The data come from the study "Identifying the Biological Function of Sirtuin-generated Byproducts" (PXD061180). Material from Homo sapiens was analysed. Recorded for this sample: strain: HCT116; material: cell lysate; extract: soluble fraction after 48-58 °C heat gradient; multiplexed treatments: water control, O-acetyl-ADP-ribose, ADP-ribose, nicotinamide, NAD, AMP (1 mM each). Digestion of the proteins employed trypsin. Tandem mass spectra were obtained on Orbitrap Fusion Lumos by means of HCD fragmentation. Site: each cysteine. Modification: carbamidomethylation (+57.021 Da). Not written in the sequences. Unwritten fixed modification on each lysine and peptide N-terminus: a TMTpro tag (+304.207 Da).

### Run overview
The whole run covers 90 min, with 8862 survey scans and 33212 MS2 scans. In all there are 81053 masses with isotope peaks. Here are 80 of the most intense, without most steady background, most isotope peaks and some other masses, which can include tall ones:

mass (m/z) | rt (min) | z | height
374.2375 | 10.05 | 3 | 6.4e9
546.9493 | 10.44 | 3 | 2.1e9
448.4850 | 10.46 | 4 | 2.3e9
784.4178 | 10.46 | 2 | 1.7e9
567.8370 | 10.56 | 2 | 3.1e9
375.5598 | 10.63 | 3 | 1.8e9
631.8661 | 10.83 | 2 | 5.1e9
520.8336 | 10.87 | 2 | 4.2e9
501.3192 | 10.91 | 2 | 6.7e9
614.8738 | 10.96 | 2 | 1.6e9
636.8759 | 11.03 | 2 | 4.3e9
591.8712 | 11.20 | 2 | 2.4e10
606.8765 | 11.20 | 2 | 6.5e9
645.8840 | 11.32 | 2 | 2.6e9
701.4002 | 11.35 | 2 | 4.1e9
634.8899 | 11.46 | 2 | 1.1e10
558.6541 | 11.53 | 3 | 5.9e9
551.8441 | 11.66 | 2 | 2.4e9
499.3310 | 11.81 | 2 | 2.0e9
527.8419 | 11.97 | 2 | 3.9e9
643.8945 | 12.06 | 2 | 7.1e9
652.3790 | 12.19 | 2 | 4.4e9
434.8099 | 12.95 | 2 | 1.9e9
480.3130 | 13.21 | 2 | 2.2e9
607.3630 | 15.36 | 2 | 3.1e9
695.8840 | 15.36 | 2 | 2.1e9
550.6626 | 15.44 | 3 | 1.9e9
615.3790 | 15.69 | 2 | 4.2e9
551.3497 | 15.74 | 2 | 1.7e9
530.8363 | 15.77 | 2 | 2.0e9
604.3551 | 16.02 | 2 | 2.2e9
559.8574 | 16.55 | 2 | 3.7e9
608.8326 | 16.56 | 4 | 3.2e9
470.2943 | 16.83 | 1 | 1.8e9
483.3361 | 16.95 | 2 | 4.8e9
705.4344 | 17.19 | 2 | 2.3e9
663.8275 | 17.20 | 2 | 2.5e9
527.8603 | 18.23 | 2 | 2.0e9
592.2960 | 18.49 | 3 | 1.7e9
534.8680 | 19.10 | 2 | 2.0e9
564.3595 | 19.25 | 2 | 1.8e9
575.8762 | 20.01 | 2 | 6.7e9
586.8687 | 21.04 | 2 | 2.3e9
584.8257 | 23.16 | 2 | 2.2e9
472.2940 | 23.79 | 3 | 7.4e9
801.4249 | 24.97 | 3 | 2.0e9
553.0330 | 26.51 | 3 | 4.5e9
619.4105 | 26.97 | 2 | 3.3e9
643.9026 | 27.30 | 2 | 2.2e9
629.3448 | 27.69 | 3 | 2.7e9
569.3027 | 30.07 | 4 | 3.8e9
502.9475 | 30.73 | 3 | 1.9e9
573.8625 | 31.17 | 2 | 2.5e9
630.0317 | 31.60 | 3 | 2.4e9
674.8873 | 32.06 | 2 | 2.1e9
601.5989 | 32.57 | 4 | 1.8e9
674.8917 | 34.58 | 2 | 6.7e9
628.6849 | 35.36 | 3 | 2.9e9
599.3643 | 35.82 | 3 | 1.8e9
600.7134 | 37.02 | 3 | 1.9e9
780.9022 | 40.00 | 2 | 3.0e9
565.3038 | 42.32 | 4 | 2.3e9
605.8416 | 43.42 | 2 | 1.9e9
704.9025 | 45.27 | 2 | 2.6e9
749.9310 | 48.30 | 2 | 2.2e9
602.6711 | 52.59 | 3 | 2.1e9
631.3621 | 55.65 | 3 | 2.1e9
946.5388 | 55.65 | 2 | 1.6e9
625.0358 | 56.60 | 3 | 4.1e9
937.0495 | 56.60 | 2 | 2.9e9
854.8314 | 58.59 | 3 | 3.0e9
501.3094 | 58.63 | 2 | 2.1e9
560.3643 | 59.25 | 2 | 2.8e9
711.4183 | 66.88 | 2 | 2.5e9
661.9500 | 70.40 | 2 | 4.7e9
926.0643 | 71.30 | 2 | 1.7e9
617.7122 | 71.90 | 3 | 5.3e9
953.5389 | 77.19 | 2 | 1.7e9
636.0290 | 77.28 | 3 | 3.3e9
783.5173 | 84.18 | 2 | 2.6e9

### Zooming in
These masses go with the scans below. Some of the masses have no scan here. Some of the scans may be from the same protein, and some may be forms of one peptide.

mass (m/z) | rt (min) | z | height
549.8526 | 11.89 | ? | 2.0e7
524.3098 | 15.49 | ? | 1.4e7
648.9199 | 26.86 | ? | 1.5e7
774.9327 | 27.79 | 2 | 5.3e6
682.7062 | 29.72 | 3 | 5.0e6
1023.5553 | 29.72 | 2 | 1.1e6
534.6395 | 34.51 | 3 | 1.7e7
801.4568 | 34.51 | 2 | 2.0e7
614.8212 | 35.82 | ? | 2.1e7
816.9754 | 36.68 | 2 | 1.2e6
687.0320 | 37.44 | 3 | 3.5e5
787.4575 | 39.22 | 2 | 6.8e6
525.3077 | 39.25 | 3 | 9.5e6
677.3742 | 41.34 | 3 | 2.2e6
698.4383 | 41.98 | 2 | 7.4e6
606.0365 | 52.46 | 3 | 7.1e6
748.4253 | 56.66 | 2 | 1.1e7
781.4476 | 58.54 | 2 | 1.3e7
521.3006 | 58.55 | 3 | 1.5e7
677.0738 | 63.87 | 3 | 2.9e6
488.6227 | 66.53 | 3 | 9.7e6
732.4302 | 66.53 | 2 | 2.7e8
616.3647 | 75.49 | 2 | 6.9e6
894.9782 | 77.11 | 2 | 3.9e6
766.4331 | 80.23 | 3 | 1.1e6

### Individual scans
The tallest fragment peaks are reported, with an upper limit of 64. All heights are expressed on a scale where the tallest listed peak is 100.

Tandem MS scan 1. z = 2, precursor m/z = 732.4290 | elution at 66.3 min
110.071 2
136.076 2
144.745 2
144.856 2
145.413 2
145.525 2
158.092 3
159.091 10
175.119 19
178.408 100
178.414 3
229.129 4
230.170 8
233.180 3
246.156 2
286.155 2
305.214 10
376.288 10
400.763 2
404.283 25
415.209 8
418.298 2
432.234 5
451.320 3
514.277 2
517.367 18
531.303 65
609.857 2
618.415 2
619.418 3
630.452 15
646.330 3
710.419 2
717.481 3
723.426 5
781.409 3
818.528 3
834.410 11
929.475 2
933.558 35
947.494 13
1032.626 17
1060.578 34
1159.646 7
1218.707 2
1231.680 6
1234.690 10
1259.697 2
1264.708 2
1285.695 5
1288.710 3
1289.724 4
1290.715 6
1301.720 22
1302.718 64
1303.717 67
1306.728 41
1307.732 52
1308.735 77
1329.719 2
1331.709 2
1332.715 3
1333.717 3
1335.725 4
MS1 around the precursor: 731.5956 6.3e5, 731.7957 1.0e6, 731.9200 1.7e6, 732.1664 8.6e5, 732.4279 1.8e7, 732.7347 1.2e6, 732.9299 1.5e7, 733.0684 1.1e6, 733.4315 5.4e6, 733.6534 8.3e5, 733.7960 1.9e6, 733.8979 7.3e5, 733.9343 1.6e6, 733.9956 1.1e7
Peptide call: VLISTDVWAR
P(correct): 99%
Source protein: Eukaryotic initiation factor 4A-III (EIF4A3, P38919)
What each peak is:
m/z 158.092: y1-NH3+
m/z 159.091: imm W
m/z 175.119: y1+
m/z 229.129: y2-NH3+
m/z 246.156: y2+
m/z 305.214: whole tag
m/z 376.288: a1+
m/z 404.283: b1+
m/z 415.209: y3-NH3+
m/z 432.234: y3+
m/z 514.277: y4-NH3+
m/z 517.367: b2+
m/z 531.303: y4+
m/z 630.452: b3+
m/z 646.330: y5+
m/z 717.481: b4+
m/z 723.426: parent-H2O++
m/z 818.528: b5+
m/z 834.410: y7+
m/z 929.475: y8-H2O+
m/z 933.558: b6+
m/z 947.494: y8+
m/z 1032.626: b7+
m/z 1060.578: y9+
m/z 1218.707: b8+

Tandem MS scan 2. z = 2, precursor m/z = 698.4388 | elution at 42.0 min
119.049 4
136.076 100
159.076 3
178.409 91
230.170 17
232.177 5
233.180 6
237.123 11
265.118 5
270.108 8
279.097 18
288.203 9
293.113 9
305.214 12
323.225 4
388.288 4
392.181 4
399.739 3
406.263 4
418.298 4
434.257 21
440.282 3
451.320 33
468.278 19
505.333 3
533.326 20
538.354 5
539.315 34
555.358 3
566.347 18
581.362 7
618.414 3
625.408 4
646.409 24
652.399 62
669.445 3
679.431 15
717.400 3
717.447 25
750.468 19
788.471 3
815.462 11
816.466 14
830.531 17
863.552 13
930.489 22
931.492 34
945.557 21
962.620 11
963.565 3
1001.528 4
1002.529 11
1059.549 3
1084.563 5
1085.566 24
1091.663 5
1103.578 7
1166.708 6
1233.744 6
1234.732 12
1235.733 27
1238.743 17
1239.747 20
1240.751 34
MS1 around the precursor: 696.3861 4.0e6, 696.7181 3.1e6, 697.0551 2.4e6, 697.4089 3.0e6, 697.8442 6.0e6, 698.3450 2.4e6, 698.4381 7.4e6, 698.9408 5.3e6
Peptide call: EVLAIDK
P(correct): 80%
Lower-ranked matches: EVIALDK, 15%
The I/L forms fit the peaks equally well.
Source protein: TBC1 domain family member 8B (TBC1D8B, Q0IIM8) (or a close relative)
What each peak is under the best match:
m/z 305.214: whole tag
m/z 406.263: a1+
m/z 434.257: b1+
m/z 451.320: y1+
m/z 505.333: a2+
m/z 533.326: b2+
m/z 566.347: y2+
m/z 618.414: a3+
m/z 646.409: b3+
m/z 679.431: y3+
m/z 717.447: b4+
m/z 750.468: y4+
m/z 830.531: b5+
m/z 863.552: y5+
m/z 945.557: b6+
m/z 962.620: y6+

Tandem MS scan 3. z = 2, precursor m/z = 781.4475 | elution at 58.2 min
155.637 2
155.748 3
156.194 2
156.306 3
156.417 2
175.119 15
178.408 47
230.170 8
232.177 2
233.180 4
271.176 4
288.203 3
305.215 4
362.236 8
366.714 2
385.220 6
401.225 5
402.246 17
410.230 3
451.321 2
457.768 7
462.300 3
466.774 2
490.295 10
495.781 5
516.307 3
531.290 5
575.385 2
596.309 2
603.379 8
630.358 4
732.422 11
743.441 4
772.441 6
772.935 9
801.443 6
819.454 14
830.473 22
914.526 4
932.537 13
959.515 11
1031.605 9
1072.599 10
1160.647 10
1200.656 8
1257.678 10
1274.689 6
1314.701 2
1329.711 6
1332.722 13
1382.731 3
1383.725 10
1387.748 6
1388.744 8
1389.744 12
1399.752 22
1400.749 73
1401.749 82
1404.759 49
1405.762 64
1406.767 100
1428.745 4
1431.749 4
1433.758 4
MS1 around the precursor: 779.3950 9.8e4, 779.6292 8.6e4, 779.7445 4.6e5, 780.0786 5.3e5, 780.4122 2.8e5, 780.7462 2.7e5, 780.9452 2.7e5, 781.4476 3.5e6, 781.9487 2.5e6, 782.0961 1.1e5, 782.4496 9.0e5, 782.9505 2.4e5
Peptide call: GQLESIVENIR
P(correct): 99%
Source protein: ATP-dependent 6-phosphofructokinase, liver type (PFKL, P17858)
What each peak is:
m/z 175.119: y1+
m/z 271.176: y2-NH3+
m/z 288.203: y2+
m/z 305.215: whole tag
m/z 362.236: b1+
m/z 385.220: y3-NH3+
m/z 402.246: y3+
m/z 462.300: a2+
m/z 490.295: b2+
m/z 531.290: y4+
m/z 575.385: a3+
m/z 603.379: b3+
m/z 630.358: y5+
m/z 732.422: b4+
m/z 743.441: y6+
m/z 772.441: parent-H2O++
m/z 772.935: parent-NH3++
m/z 801.443: b5-H2O+
m/z 819.454: b5+
m/z 830.473: y7+
m/z 914.526: b6-H2O+
m/z 932.537: b6+
m/z 959.515: y8+
m/z 1031.605: b7+
m/z 1072.599: y9+
m/z 1160.647: b8+
m/z 1200.656: y10+
m/z 1274.689: b9+

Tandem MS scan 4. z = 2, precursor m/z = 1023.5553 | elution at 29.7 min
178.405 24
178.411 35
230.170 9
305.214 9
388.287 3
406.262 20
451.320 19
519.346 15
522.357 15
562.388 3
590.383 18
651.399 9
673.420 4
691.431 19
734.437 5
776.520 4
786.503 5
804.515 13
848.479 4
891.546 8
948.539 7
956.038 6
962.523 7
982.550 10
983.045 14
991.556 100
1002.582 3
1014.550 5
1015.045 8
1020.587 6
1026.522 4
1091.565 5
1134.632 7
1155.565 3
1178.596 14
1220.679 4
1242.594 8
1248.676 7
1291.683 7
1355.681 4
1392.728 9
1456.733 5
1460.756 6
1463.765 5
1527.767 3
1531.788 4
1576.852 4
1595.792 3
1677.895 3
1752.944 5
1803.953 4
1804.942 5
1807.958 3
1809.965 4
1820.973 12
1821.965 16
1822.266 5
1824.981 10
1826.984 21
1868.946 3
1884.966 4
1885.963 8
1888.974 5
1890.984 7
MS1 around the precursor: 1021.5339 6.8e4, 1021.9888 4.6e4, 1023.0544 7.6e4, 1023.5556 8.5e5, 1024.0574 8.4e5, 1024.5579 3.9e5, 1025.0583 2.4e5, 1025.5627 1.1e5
Peptide call: TLATLSENNM[Oxidation]EAK
P(correct): 99%
Source protein: Large ribosomal subunit protein mL46 (MRPL46, Q9H2W6)
What each peak is:
m/z 305.214: whole tag
m/z 406.262: b1+
m/z 451.320: y1+
m/z 519.346: b2+
m/z 522.357: y2+
m/z 562.388: a3+
m/z 590.383: b3+
m/z 651.399: y3+
m/z 673.420: b4-H2O+
m/z 691.431: b4+
m/z 734.437: y4-CH4SO+
m/z 776.520: a5+
m/z 786.503: b5-H2O+
m/z 804.515: b5+
m/z 848.479: y5-CH4SO+
m/z 891.546: b6+
m/z 962.523: y6-CH4SO+
m/z 991.556: parent-CH4SO++
m/z 1002.582: b7-H2O+
m/z 1014.550: parent-H2O++
m/z 1015.045: parent-NH3++
m/z 1020.587: b7+
m/z 1026.522: y6+
m/z 1091.565: y7-CH4SO+
m/z 1134.632: b8+
m/z 1155.565: y7+
m/z 1178.596: y8-CH4SO+
m/z 1220.679: a9+
m/z 1242.594: y8+
m/z 1248.676: b9+
m/z 1291.683: y9-CH4SO+
m/z 1355.681: y9+
m/z 1392.728: y10-CH4SO+
m/z 1456.733: y10+
m/z 1460.756: b11-CH4SO+
m/z 1463.765: y11-CH4SO+
m/z 1527.767: y11+
m/z 1531.788: b12-CH4SO+
m/z 1576.852: y12-CH4SO+
m/z 1595.792: b12+

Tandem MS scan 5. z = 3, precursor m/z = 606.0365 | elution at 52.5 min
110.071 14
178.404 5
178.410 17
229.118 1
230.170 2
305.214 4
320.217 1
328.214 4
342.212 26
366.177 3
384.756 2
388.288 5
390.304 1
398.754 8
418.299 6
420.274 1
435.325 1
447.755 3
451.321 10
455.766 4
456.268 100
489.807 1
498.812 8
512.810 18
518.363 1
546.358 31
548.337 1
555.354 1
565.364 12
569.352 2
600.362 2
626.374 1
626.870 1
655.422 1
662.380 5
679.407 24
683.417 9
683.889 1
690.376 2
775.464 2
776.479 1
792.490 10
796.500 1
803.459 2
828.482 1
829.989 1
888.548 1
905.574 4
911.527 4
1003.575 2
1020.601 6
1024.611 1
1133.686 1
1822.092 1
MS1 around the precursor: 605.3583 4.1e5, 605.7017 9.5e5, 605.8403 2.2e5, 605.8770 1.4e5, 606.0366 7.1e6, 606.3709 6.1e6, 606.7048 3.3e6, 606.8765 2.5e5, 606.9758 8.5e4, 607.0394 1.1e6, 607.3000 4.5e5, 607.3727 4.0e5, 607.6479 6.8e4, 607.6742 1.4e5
Peptide call: LQHLDLLNNK
P(correct): 99%
Source protein: Leucine-rich repeat-containing protein 59 (LRRC59, Q96AG4)
What each peak is:
m/z 110.071: imm H
m/z 229.118: internal LD
m/z 305.214: whole tag
m/z 342.212: b3++
m/z 366.177: internal HLD
m/z 390.304: a1+
m/z 398.754: b4++
m/z 418.299: b1+
m/z 447.755: b5-NH3++
m/z 451.321: y1+
m/z 456.268: b5++
m/z 512.810: b6++
m/z 518.363: a2+
m/z 546.358: b2+
m/z 548.337: y2-NH3+
m/z 565.364: y2+
m/z 569.352: b7++
m/z 600.362: parent-NH3+++
m/z 626.374: b8++
m/z 626.870: y8-H2O++
m/z 655.422: a3+
m/z 662.380: y3-NH3+
m/z 679.407: y3+
m/z 683.417: b3+
m/z 775.464: y4-NH3+
m/z 792.490: y4+
m/z 796.500: b4+
m/z 888.548: y5-NH3+
m/z 905.574: y5+
m/z 911.527: b5+
m/z 1003.575: y6-NH3+
m/z 1020.601: y6+
m/z 1024.611: b6+
m/z 1133.686: y7+

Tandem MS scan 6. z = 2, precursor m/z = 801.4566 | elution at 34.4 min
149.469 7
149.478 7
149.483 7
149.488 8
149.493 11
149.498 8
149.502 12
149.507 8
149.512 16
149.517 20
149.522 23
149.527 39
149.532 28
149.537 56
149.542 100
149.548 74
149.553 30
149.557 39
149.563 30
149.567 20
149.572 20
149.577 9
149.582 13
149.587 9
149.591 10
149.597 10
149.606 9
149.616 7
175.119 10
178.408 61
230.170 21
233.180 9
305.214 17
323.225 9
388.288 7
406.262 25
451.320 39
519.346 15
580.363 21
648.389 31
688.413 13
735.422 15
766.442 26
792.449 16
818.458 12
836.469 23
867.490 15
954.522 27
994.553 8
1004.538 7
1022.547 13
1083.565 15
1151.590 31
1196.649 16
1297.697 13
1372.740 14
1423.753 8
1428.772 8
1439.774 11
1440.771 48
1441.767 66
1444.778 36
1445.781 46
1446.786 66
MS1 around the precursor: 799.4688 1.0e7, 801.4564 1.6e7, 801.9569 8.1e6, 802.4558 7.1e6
Peptide call: TLESTWEK
P(correct): 99%
Source protein: Transcription elongation regulator 1 (TCERG1, O14776)
What each peak is:
m/z 305.214: whole tag
m/z 406.262: b1+
m/z 451.320: y1+
m/z 519.346: b2+
m/z 580.363: y2+
m/z 648.389: b3+
m/z 735.422: b4+
m/z 766.442: y3+
m/z 792.449: parent-H2O++
m/z 818.458: b5-H2O+
m/z 836.469: b5+
m/z 867.490: y4+
m/z 954.522: y5+
m/z 994.553: a6+
m/z 1004.538: b6-H2O+
m/z 1022.547: b6+
m/z 1083.565: y6+
m/z 1151.590: b7+
m/z 1196.649: y7+

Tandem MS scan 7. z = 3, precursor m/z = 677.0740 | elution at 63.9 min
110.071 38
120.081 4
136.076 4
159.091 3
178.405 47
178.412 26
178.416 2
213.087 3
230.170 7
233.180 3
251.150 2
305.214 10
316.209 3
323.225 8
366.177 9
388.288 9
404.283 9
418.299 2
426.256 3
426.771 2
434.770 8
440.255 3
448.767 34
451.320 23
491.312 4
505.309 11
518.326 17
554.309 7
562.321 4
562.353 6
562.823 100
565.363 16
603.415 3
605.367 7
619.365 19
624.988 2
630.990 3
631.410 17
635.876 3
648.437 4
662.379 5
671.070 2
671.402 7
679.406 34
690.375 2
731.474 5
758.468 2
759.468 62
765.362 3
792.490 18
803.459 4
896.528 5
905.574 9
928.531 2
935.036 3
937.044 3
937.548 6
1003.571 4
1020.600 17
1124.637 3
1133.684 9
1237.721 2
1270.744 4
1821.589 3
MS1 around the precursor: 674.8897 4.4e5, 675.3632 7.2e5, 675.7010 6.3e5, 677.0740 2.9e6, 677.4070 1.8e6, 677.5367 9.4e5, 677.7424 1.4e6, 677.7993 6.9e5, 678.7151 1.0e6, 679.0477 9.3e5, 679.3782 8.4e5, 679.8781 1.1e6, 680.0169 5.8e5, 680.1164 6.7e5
Relative to scan 5, the neutral mass is about 213.11 Da heavier. Recurring here: that scan's y1+, y2+, y3+, y4+, y5+, y6+ and y7+. Moved by the same mass, divided by the ion's charge: that scan's b1+ to 631.410 (b3+ here), b2+ to 759.468 (b4+ here), b3+ to 896.528 (b5+ here), b3++ to 448.767 (b5++ here), b4++ to 505.309 (b6++ here).
Peptide call: VNLQHLDLLNNK
P(correct): 99%
Source protein: Leucine-rich repeat-containing protein 59 (LRRC59, Q96AG4)
What each peak is:
m/z 110.071: imm H
m/z 251.150: internal HL
m/z 305.214: whole tag
m/z 366.177: internal HLD
m/z 404.283: b1+
m/z 440.255: b5-NH3++
m/z 448.767: b5++
m/z 451.320: y1+
m/z 505.309: b6++
m/z 518.326: b2+
m/z 554.309: b7-NH3++
m/z 562.823: b7++
m/z 565.363: y2+
m/z 603.415: a3+
m/z 619.365: b8++
m/z 631.410: b3+
m/z 635.876: y8++
m/z 662.379: y3-NH3+
m/z 671.070: parent-H2O+++
m/z 671.402: parent-NH3+++
m/z 679.406: y3+
m/z 731.474: a4+
m/z 759.468: b4+
m/z 792.490: y4+
m/z 896.528: b5+
m/z 905.574: y5+
m/z 1003.571: y6-NH3+
m/z 1020.600: y6+
m/z 1124.637: b7+
m/z 1133.684: y7+
m/z 1237.721: b8+
m/z 1270.744: y8+

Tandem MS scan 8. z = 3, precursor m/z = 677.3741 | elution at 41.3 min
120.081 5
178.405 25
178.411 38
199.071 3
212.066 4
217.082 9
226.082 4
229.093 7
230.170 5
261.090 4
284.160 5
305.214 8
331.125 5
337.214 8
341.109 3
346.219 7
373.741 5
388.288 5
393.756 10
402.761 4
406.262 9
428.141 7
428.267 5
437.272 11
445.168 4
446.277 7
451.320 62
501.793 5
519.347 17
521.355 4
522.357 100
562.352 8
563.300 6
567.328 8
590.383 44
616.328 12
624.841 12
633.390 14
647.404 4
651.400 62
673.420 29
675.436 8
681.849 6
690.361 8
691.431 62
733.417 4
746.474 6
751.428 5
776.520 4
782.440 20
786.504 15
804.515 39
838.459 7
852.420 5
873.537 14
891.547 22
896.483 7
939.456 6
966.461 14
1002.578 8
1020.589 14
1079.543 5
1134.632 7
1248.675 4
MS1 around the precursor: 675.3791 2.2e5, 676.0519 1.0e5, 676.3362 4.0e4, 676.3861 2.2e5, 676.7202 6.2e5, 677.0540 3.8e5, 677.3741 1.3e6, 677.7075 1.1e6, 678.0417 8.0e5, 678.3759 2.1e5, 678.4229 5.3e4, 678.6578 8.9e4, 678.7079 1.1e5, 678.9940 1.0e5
Relative to scan 4, this peptide measures about 16.00 Da lighter. The peaks in common include scan 4's b5+, b6+, b7+, b8+, b9+, y1+, y2+ and y3+.
Peptide call: TLATLSENNMEAK
P(correct): 99%
Source protein: Large ribosomal subunit protein mL46 (MRPL46, Q9H2W6)
What each peak is:
m/z 199.071: internal SE-H2O
m/z 217.082: internal SE
m/z 229.093: internal NN
m/z 261.090: internal ME
m/z 305.214: whole tag
m/z 331.125: internal SEN
m/z 406.262: b1+
m/z 445.168: internal SENN
m/z 451.320: y1+
m/z 519.347: b2+
m/z 522.357: y2+
m/z 590.383: b3+
m/z 633.390: y3-H2O+
m/z 651.400: y3+
m/z 673.420: b4-H2O+
m/z 691.431: b4+
m/z 776.520: a5+
m/z 782.440: y4+
m/z 786.504: b5-H2O+
m/z 804.515: b5+
m/z 873.537: b6-H2O+
m/z 891.547: b6+
m/z 896.483: y5+
m/z 1002.578: b7-H2O+
m/z 1020.589: b7+
m/z 1134.632: b8+
m/z 1248.675: b9+

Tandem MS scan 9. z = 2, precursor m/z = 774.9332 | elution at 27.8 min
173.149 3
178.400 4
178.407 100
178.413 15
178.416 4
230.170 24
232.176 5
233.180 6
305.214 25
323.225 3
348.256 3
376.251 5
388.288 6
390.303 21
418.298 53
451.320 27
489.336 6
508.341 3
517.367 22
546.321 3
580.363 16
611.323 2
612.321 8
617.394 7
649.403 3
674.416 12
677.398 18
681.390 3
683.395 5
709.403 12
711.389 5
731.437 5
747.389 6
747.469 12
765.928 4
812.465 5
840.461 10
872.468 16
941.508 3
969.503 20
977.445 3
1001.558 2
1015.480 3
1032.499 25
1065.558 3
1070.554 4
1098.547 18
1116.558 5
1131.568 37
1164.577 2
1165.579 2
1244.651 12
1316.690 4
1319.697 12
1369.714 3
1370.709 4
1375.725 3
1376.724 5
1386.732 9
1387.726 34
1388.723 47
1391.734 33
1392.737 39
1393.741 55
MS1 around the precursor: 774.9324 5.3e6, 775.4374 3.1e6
Peptide call: IVCYEEK
P(correct): 99%
Source protein: Translation initiation factor IF-2, mitochondrial (MTIF2, P46199)
What each peak is:
m/z 305.214: whole tag
m/z 390.303: a1+
m/z 418.298: b1+
m/z 451.320: y1+
m/z 517.367: b2+
m/z 580.363: y2+
m/z 649.403: a3+
m/z 677.398: b3+
m/z 709.403: y3+
m/z 765.928: parent-H2O++
m/z 812.465: a4+
m/z 840.461: b4+
m/z 872.468: y4+
m/z 941.508: a5+
m/z 969.503: b5+
m/z 1015.480: y5-NH3+
m/z 1032.499: y5+
m/z 1070.554: a6+
m/z 1098.547: b6+
m/z 1131.568: y6+

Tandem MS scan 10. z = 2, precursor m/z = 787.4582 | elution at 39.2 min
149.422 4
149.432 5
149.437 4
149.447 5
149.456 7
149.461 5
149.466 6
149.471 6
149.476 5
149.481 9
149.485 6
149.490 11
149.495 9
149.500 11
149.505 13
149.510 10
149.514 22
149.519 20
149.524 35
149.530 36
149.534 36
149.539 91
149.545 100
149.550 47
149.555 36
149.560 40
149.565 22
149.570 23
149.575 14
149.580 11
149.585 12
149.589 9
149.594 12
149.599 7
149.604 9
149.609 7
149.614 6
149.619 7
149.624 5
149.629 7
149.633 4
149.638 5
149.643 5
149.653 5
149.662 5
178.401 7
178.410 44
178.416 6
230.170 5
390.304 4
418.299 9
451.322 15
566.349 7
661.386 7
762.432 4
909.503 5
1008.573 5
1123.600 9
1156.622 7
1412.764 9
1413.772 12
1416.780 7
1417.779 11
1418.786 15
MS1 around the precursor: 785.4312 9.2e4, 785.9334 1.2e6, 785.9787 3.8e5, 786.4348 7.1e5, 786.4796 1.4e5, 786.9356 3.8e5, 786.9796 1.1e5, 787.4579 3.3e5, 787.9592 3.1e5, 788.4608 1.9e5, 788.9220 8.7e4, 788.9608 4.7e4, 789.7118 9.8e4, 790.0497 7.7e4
Peptide call: INETFVDK
P(correct): 90%
Source protein: Peptidyl-prolyl cis-trans isomerase-like 4 (PPIL4, Q8WUA2)
What each peak is:
m/z 390.304: a1+
m/z 418.299: b1+
m/z 451.322: y1+
m/z 566.349: y2+
m/z 661.386: b3+
m/z 762.432: b4+
m/z 909.503: b5+
m/z 1008.573: b6+
m/z 1123.600: b7+
m/z 1156.622: y7+

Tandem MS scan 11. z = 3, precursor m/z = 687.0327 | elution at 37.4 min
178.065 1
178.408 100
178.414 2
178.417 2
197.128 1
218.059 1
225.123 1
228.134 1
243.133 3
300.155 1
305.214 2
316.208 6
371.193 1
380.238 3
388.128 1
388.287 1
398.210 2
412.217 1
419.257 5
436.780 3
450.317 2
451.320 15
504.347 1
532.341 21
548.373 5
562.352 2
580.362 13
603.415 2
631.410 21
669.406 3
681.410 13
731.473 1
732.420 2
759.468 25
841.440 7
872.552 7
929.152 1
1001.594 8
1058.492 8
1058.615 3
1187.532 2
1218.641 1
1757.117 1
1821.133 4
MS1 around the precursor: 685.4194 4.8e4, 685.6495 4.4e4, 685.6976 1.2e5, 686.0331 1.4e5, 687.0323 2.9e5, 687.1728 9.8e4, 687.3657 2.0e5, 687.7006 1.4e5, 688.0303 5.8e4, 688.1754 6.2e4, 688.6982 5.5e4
Peptide call: NLVQLEGCCTEK
P(correct): 99%
Source protein: Tyrosine-protein kinase STYK1 (STYK1, Q6J9G0)
What each peak is:
m/z 218.059: internal GC
m/z 225.123: internal LE-H2O
m/z 228.134: internal VQ
m/z 243.133: internal LE
m/z 300.155: internal LEG
m/z 305.214: whole tag
m/z 371.193: internal QLE
m/z 412.217: y4-H2O++
m/z 419.257: b1+
m/z 451.320: y1+
m/z 504.347: a2+
m/z 532.341: b2+
m/z 562.352: y2-H2O+
m/z 580.362: y2+
m/z 603.415: a3+
m/z 631.410: b3+
m/z 681.410: y3+
m/z 731.473: a4+
m/z 759.468: b4+
m/z 841.440: y4+
m/z 872.552: b5+
m/z 1001.594: b6+
m/z 1058.492: y6+
m/z 1058.615: b7+
m/z 1187.532: y7+
m/z 1218.641: b8+

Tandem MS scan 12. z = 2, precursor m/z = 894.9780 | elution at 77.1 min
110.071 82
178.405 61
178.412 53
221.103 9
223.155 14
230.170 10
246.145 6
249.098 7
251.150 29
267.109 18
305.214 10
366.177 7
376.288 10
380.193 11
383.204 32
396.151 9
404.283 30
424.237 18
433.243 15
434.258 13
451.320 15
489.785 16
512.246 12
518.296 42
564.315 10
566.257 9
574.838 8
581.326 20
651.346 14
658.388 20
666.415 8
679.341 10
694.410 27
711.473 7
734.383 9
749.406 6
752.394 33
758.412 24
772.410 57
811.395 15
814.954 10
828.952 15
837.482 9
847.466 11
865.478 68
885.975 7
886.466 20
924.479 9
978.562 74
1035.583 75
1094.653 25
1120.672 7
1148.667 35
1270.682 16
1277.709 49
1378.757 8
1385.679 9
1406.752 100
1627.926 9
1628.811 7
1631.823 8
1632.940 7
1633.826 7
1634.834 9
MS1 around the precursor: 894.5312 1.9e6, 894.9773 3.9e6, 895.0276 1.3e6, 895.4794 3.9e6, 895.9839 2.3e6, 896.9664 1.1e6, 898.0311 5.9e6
Peptide call: VCSTLLGLEEHLN
P(correct): 99%
Source protein: Triokinase/FMN cyclase (TKFC, Q3LXA3)
What each peak is:
m/z 110.071: imm H
m/z 223.155: internal HL-CO
m/z 246.145: y2+
m/z 249.098: internal EH-H2O
m/z 251.150: internal HL
m/z 267.109: internal EH
m/z 305.214: whole tag
m/z 366.177: y3-NH3+
m/z 376.288: a1+
m/z 380.193: internal EHL
m/z 383.204: y3+
m/z 396.151: internal EEH
m/z 404.283: b1+
m/z 512.246: y4+
m/z 564.315: b2+
m/z 651.346: b3+
m/z 734.383: b4-H2O+
m/z 752.394: b4+
m/z 772.410: b11++
m/z 811.395: y7+
m/z 828.952: b12++
m/z 837.482: a5+
m/z 847.466: b5-H2O+
m/z 865.478: b5+
m/z 885.975: parent-H2O++
m/z 886.466: parent-NH3++
m/z 924.479: y8+
m/z 978.562: b6+
m/z 1035.583: b7+
m/z 1120.672: a8+
m/z 1148.667: b8+
m/z 1277.709: b9+
m/z 1378.757: a10+
m/z 1385.679: y12+
m/z 1406.752: b10+

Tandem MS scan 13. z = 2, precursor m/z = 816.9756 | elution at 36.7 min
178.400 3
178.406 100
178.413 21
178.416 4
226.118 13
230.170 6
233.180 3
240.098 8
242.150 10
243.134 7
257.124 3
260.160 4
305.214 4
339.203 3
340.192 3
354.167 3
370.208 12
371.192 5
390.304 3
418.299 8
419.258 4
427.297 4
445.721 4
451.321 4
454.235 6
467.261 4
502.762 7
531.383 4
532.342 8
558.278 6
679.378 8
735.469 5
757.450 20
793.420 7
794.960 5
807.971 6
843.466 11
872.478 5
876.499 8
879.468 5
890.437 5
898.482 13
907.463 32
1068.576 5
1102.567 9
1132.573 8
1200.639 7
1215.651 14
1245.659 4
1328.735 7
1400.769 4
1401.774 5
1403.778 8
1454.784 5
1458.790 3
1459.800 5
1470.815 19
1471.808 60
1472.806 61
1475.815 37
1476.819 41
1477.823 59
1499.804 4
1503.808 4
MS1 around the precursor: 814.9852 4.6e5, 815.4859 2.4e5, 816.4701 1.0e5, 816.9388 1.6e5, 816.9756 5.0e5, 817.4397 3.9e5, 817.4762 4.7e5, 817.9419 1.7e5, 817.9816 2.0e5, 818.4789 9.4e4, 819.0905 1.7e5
Peptide call: LITEDVQGK + a sodium ion in place of a proton (+21.982 Da) (site open)
P(correct): 40%
Source protein: Small ribosomal subunit protein eS1 (RPS3A, P61247), if the peptide is right
What each peak is:
m/z 305.214: whole tag
m/z 390.304: a1+
m/z 418.299: b1+
m/z 451.321: y1+
m/z 531.383: b2+
m/z 735.469: y4+
m/z 807.971: parent-H2O++
m/z 872.478: y5+
m/z 898.482: b5+
m/z 1102.567: y7+
m/z 1215.651: y8+

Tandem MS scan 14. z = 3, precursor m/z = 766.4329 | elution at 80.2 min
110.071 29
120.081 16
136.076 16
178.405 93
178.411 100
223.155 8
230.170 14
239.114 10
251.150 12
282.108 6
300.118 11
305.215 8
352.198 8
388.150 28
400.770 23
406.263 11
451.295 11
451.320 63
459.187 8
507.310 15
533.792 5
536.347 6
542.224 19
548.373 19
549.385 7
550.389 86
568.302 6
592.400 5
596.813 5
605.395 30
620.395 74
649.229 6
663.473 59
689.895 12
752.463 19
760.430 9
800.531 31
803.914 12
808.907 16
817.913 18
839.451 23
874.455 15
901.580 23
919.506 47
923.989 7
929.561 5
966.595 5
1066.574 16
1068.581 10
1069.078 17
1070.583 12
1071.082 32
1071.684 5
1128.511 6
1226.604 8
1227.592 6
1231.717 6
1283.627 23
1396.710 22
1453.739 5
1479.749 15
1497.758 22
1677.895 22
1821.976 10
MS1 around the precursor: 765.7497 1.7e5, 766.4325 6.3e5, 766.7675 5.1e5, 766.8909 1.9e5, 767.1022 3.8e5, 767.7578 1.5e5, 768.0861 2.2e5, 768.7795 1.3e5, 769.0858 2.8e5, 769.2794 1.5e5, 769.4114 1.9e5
Peptide call: TTLPSDFCGLTHLVK
P(correct): 99%
Source protein: Leucine-rich repeat-containing protein 59 (LRRC59, Q96AG4)
What each peak is:
m/z 110.071: imm H
m/z 120.081: imm F
m/z 223.155: internal HL-CO
m/z 239.114: internal TH
m/z 251.150: internal HL
m/z 282.108: internal PSD-H2O
m/z 300.118: internal PSD
m/z 305.215: whole tag
m/z 352.198: internal LTH
m/z 400.770: y4++
m/z 406.263: b1+
m/z 451.295: y5++
m/z 451.320: y1+
m/z 507.310: b2+
m/z 536.347: y7++
m/z 550.389: y2+
m/z 592.400: a3+
m/z 620.395: b3+
m/z 663.473: y3+
m/z 689.895: y9++
m/z 760.430: parent-H2O+++
m/z 800.531: y4+
m/z 808.907: b12-H2O++
m/z 817.913: b12++
m/z 839.451: y12++
m/z 874.455: b13++
m/z 901.580: y5+
m/z 919.506: b6+
m/z 923.989: b14++
m/z 1066.574: b7+
m/z 1071.684: y7+
m/z 1226.604: b8+
m/z 1231.717: y8+
m/z 1283.627: b9+
m/z 1396.710: b10+
m/z 1479.749: b11-H2O+
m/z 1497.758: b11+
m/z 1677.895: y12+

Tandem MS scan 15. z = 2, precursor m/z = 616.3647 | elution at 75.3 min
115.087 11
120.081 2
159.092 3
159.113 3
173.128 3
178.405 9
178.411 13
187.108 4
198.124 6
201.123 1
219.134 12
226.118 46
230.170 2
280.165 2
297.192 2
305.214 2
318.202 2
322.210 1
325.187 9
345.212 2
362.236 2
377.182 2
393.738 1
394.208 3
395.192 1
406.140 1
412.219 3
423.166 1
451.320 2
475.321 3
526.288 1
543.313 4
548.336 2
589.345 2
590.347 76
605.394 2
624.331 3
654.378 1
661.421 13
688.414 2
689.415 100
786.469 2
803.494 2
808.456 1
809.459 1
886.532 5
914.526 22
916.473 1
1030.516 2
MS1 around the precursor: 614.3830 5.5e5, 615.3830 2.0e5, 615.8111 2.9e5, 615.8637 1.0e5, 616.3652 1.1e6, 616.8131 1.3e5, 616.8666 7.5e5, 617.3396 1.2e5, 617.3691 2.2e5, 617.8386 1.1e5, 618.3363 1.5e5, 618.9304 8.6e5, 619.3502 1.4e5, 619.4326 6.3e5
Peptide call: GLDVPQVSL
P(correct): 99%
Source protein: Eukaryotic initiation factor 4A-III (EIF4A3, P38919)
What each peak is:
m/z 159.113: internal VS-CO
m/z 187.108: internal VS
m/z 198.124: internal PQ-CO
m/z 201.123: y2-H2O+
m/z 219.134: y2+
m/z 226.118: internal PQ
m/z 305.214: whole tag
m/z 318.202: y3+
m/z 325.187: internal VPQ
m/z 362.236: b1+
m/z 412.219: internal PQVS
m/z 475.321: b2+
m/z 526.288: y5-NH3+
m/z 543.313: y5+
m/z 590.347: b3+
m/z 661.421: a4+
m/z 689.415: b4+
m/z 786.469: b5+
m/z 886.532: a6+
m/z 914.526: b6+

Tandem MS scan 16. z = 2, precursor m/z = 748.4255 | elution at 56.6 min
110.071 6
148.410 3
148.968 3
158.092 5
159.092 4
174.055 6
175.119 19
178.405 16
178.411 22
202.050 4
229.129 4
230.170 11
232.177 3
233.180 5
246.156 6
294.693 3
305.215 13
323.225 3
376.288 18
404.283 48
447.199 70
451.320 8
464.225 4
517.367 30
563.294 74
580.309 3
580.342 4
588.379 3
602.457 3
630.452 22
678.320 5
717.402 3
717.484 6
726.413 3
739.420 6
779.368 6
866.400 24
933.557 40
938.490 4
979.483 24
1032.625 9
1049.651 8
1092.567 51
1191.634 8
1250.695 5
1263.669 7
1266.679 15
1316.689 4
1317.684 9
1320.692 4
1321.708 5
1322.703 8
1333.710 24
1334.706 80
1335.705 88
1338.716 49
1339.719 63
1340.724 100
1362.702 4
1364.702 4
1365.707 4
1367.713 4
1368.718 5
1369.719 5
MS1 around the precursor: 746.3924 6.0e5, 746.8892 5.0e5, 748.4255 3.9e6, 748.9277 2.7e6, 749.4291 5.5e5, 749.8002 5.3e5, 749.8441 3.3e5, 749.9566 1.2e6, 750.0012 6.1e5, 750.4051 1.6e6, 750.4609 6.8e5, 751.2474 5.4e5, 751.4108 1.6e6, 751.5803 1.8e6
Compared with scan 1, this peptide measures about 31.99 Da heavier. Shared peaks include scan 1's b1+, b2+, b3+, b4+, b6+, b7+, y1+ and y2+. Moved by the same mass: scan 1's b8+ to 1250.695, y3+ to 464.225, y4+ to 563.294, y5+ to 678.320, y7+ to 866.400.
Peptide call: VLISTDVW[Dioxidation]AR
P(correct): 90%
Source protein: Eukaryotic initiation factor 4A-III (EIF4A3, P38919)
What each peak is:
m/z 158.092: y1-NH3+
m/z 159.092: imm W
m/z 175.119: y1+
m/z 229.129: y2-NH3+
m/z 246.156: y2+
m/z 305.215: whole tag
m/z 376.288: a1+
m/z 404.283: b1+
m/z 447.199: y3-NH3+
m/z 464.225: y3+
m/z 517.367: b2+
m/z 563.294: y4+
m/z 602.457: a3+
m/z 630.452: b3+
m/z 678.320: y5+
m/z 717.484: b4+
m/z 739.420: parent-H2O++
m/z 779.368: y6+
m/z 866.400: y7+
m/z 933.557: b6+
m/z 979.483: y8+
m/z 1032.625: b7+
m/z 1092.567: y9+
m/z 1250.695: b8+

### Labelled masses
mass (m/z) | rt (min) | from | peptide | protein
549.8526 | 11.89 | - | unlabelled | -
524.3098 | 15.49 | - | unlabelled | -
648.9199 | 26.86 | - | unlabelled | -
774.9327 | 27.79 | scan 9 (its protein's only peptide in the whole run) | IVCYEEK | MTIF2 (rests on one peptide)
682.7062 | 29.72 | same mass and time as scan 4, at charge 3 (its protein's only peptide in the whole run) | TLATLSENNM[Oxidation]EAK | MRPL46 (rests on one peptide)
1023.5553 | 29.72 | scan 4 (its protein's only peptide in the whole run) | TLATLSENNM[Oxidation]EAK | MRPL46 (rests on one peptide)
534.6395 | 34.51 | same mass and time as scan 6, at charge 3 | TLESTWEK | TCERG1
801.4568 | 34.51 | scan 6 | TLESTWEK | TCERG1
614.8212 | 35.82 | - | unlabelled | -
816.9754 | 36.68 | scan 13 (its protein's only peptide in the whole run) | LITEDVQGK plus a sodium ion in place of a proton (+21.982 Da), site not determined (only a guess) | RPS3A, if the peptide is right (rests on one peptide)
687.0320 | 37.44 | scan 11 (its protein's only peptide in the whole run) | NLVQLEGCCTEK | STYK1 (rests on one peptide)
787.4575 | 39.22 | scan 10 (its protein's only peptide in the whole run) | INETFVDK | PPIL4 (rests on one peptide)
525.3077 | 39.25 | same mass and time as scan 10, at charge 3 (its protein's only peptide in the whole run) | INETFVDK | PPIL4 (rests on one peptide)
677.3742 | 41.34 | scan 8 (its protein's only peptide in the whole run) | TLATLSENNMEAK | MRPL46 (rests on one peptide)
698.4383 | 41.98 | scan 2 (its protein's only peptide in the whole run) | EVLAIDK (I or L uncertain) | TBC1D8B (or a close relative) (rests on one peptide)
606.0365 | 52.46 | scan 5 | LQHLDLLNNK | LRRC59
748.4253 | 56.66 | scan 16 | VLISTDVW[Dioxidation]AR | EIF4A3
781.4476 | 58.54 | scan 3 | GQLESIVENIR | PFKL
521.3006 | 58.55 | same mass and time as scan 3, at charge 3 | GQLESIVENIR | PFKL
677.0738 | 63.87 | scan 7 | VNLQHLDLLNNK | LRRC59
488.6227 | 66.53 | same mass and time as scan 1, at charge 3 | VLISTDVWAR | EIF4A3
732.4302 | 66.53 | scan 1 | VLISTDVWAR | EIF4A3
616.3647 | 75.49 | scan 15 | GLDVPQVSL | EIF4A3
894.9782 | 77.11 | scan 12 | VCSTLLGLEEHLN | TKFC
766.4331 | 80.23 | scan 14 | TTLPSDFCGLTHLVK | LRRC59

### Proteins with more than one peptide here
- Scans 1, 15 and 16: 2 peptides of Eukaryotic initiation factor 4A-III (EIF4A3, P38919). These scans cover residues 330-348 of its 411 residues.
- Scans 5, 7 and 14: 3 peptides of Leucine-rich repeat-containing protein 59 (LRRC59, Q96AG4). These scans cover residues 52-66 and 85-96 of its 307 residues.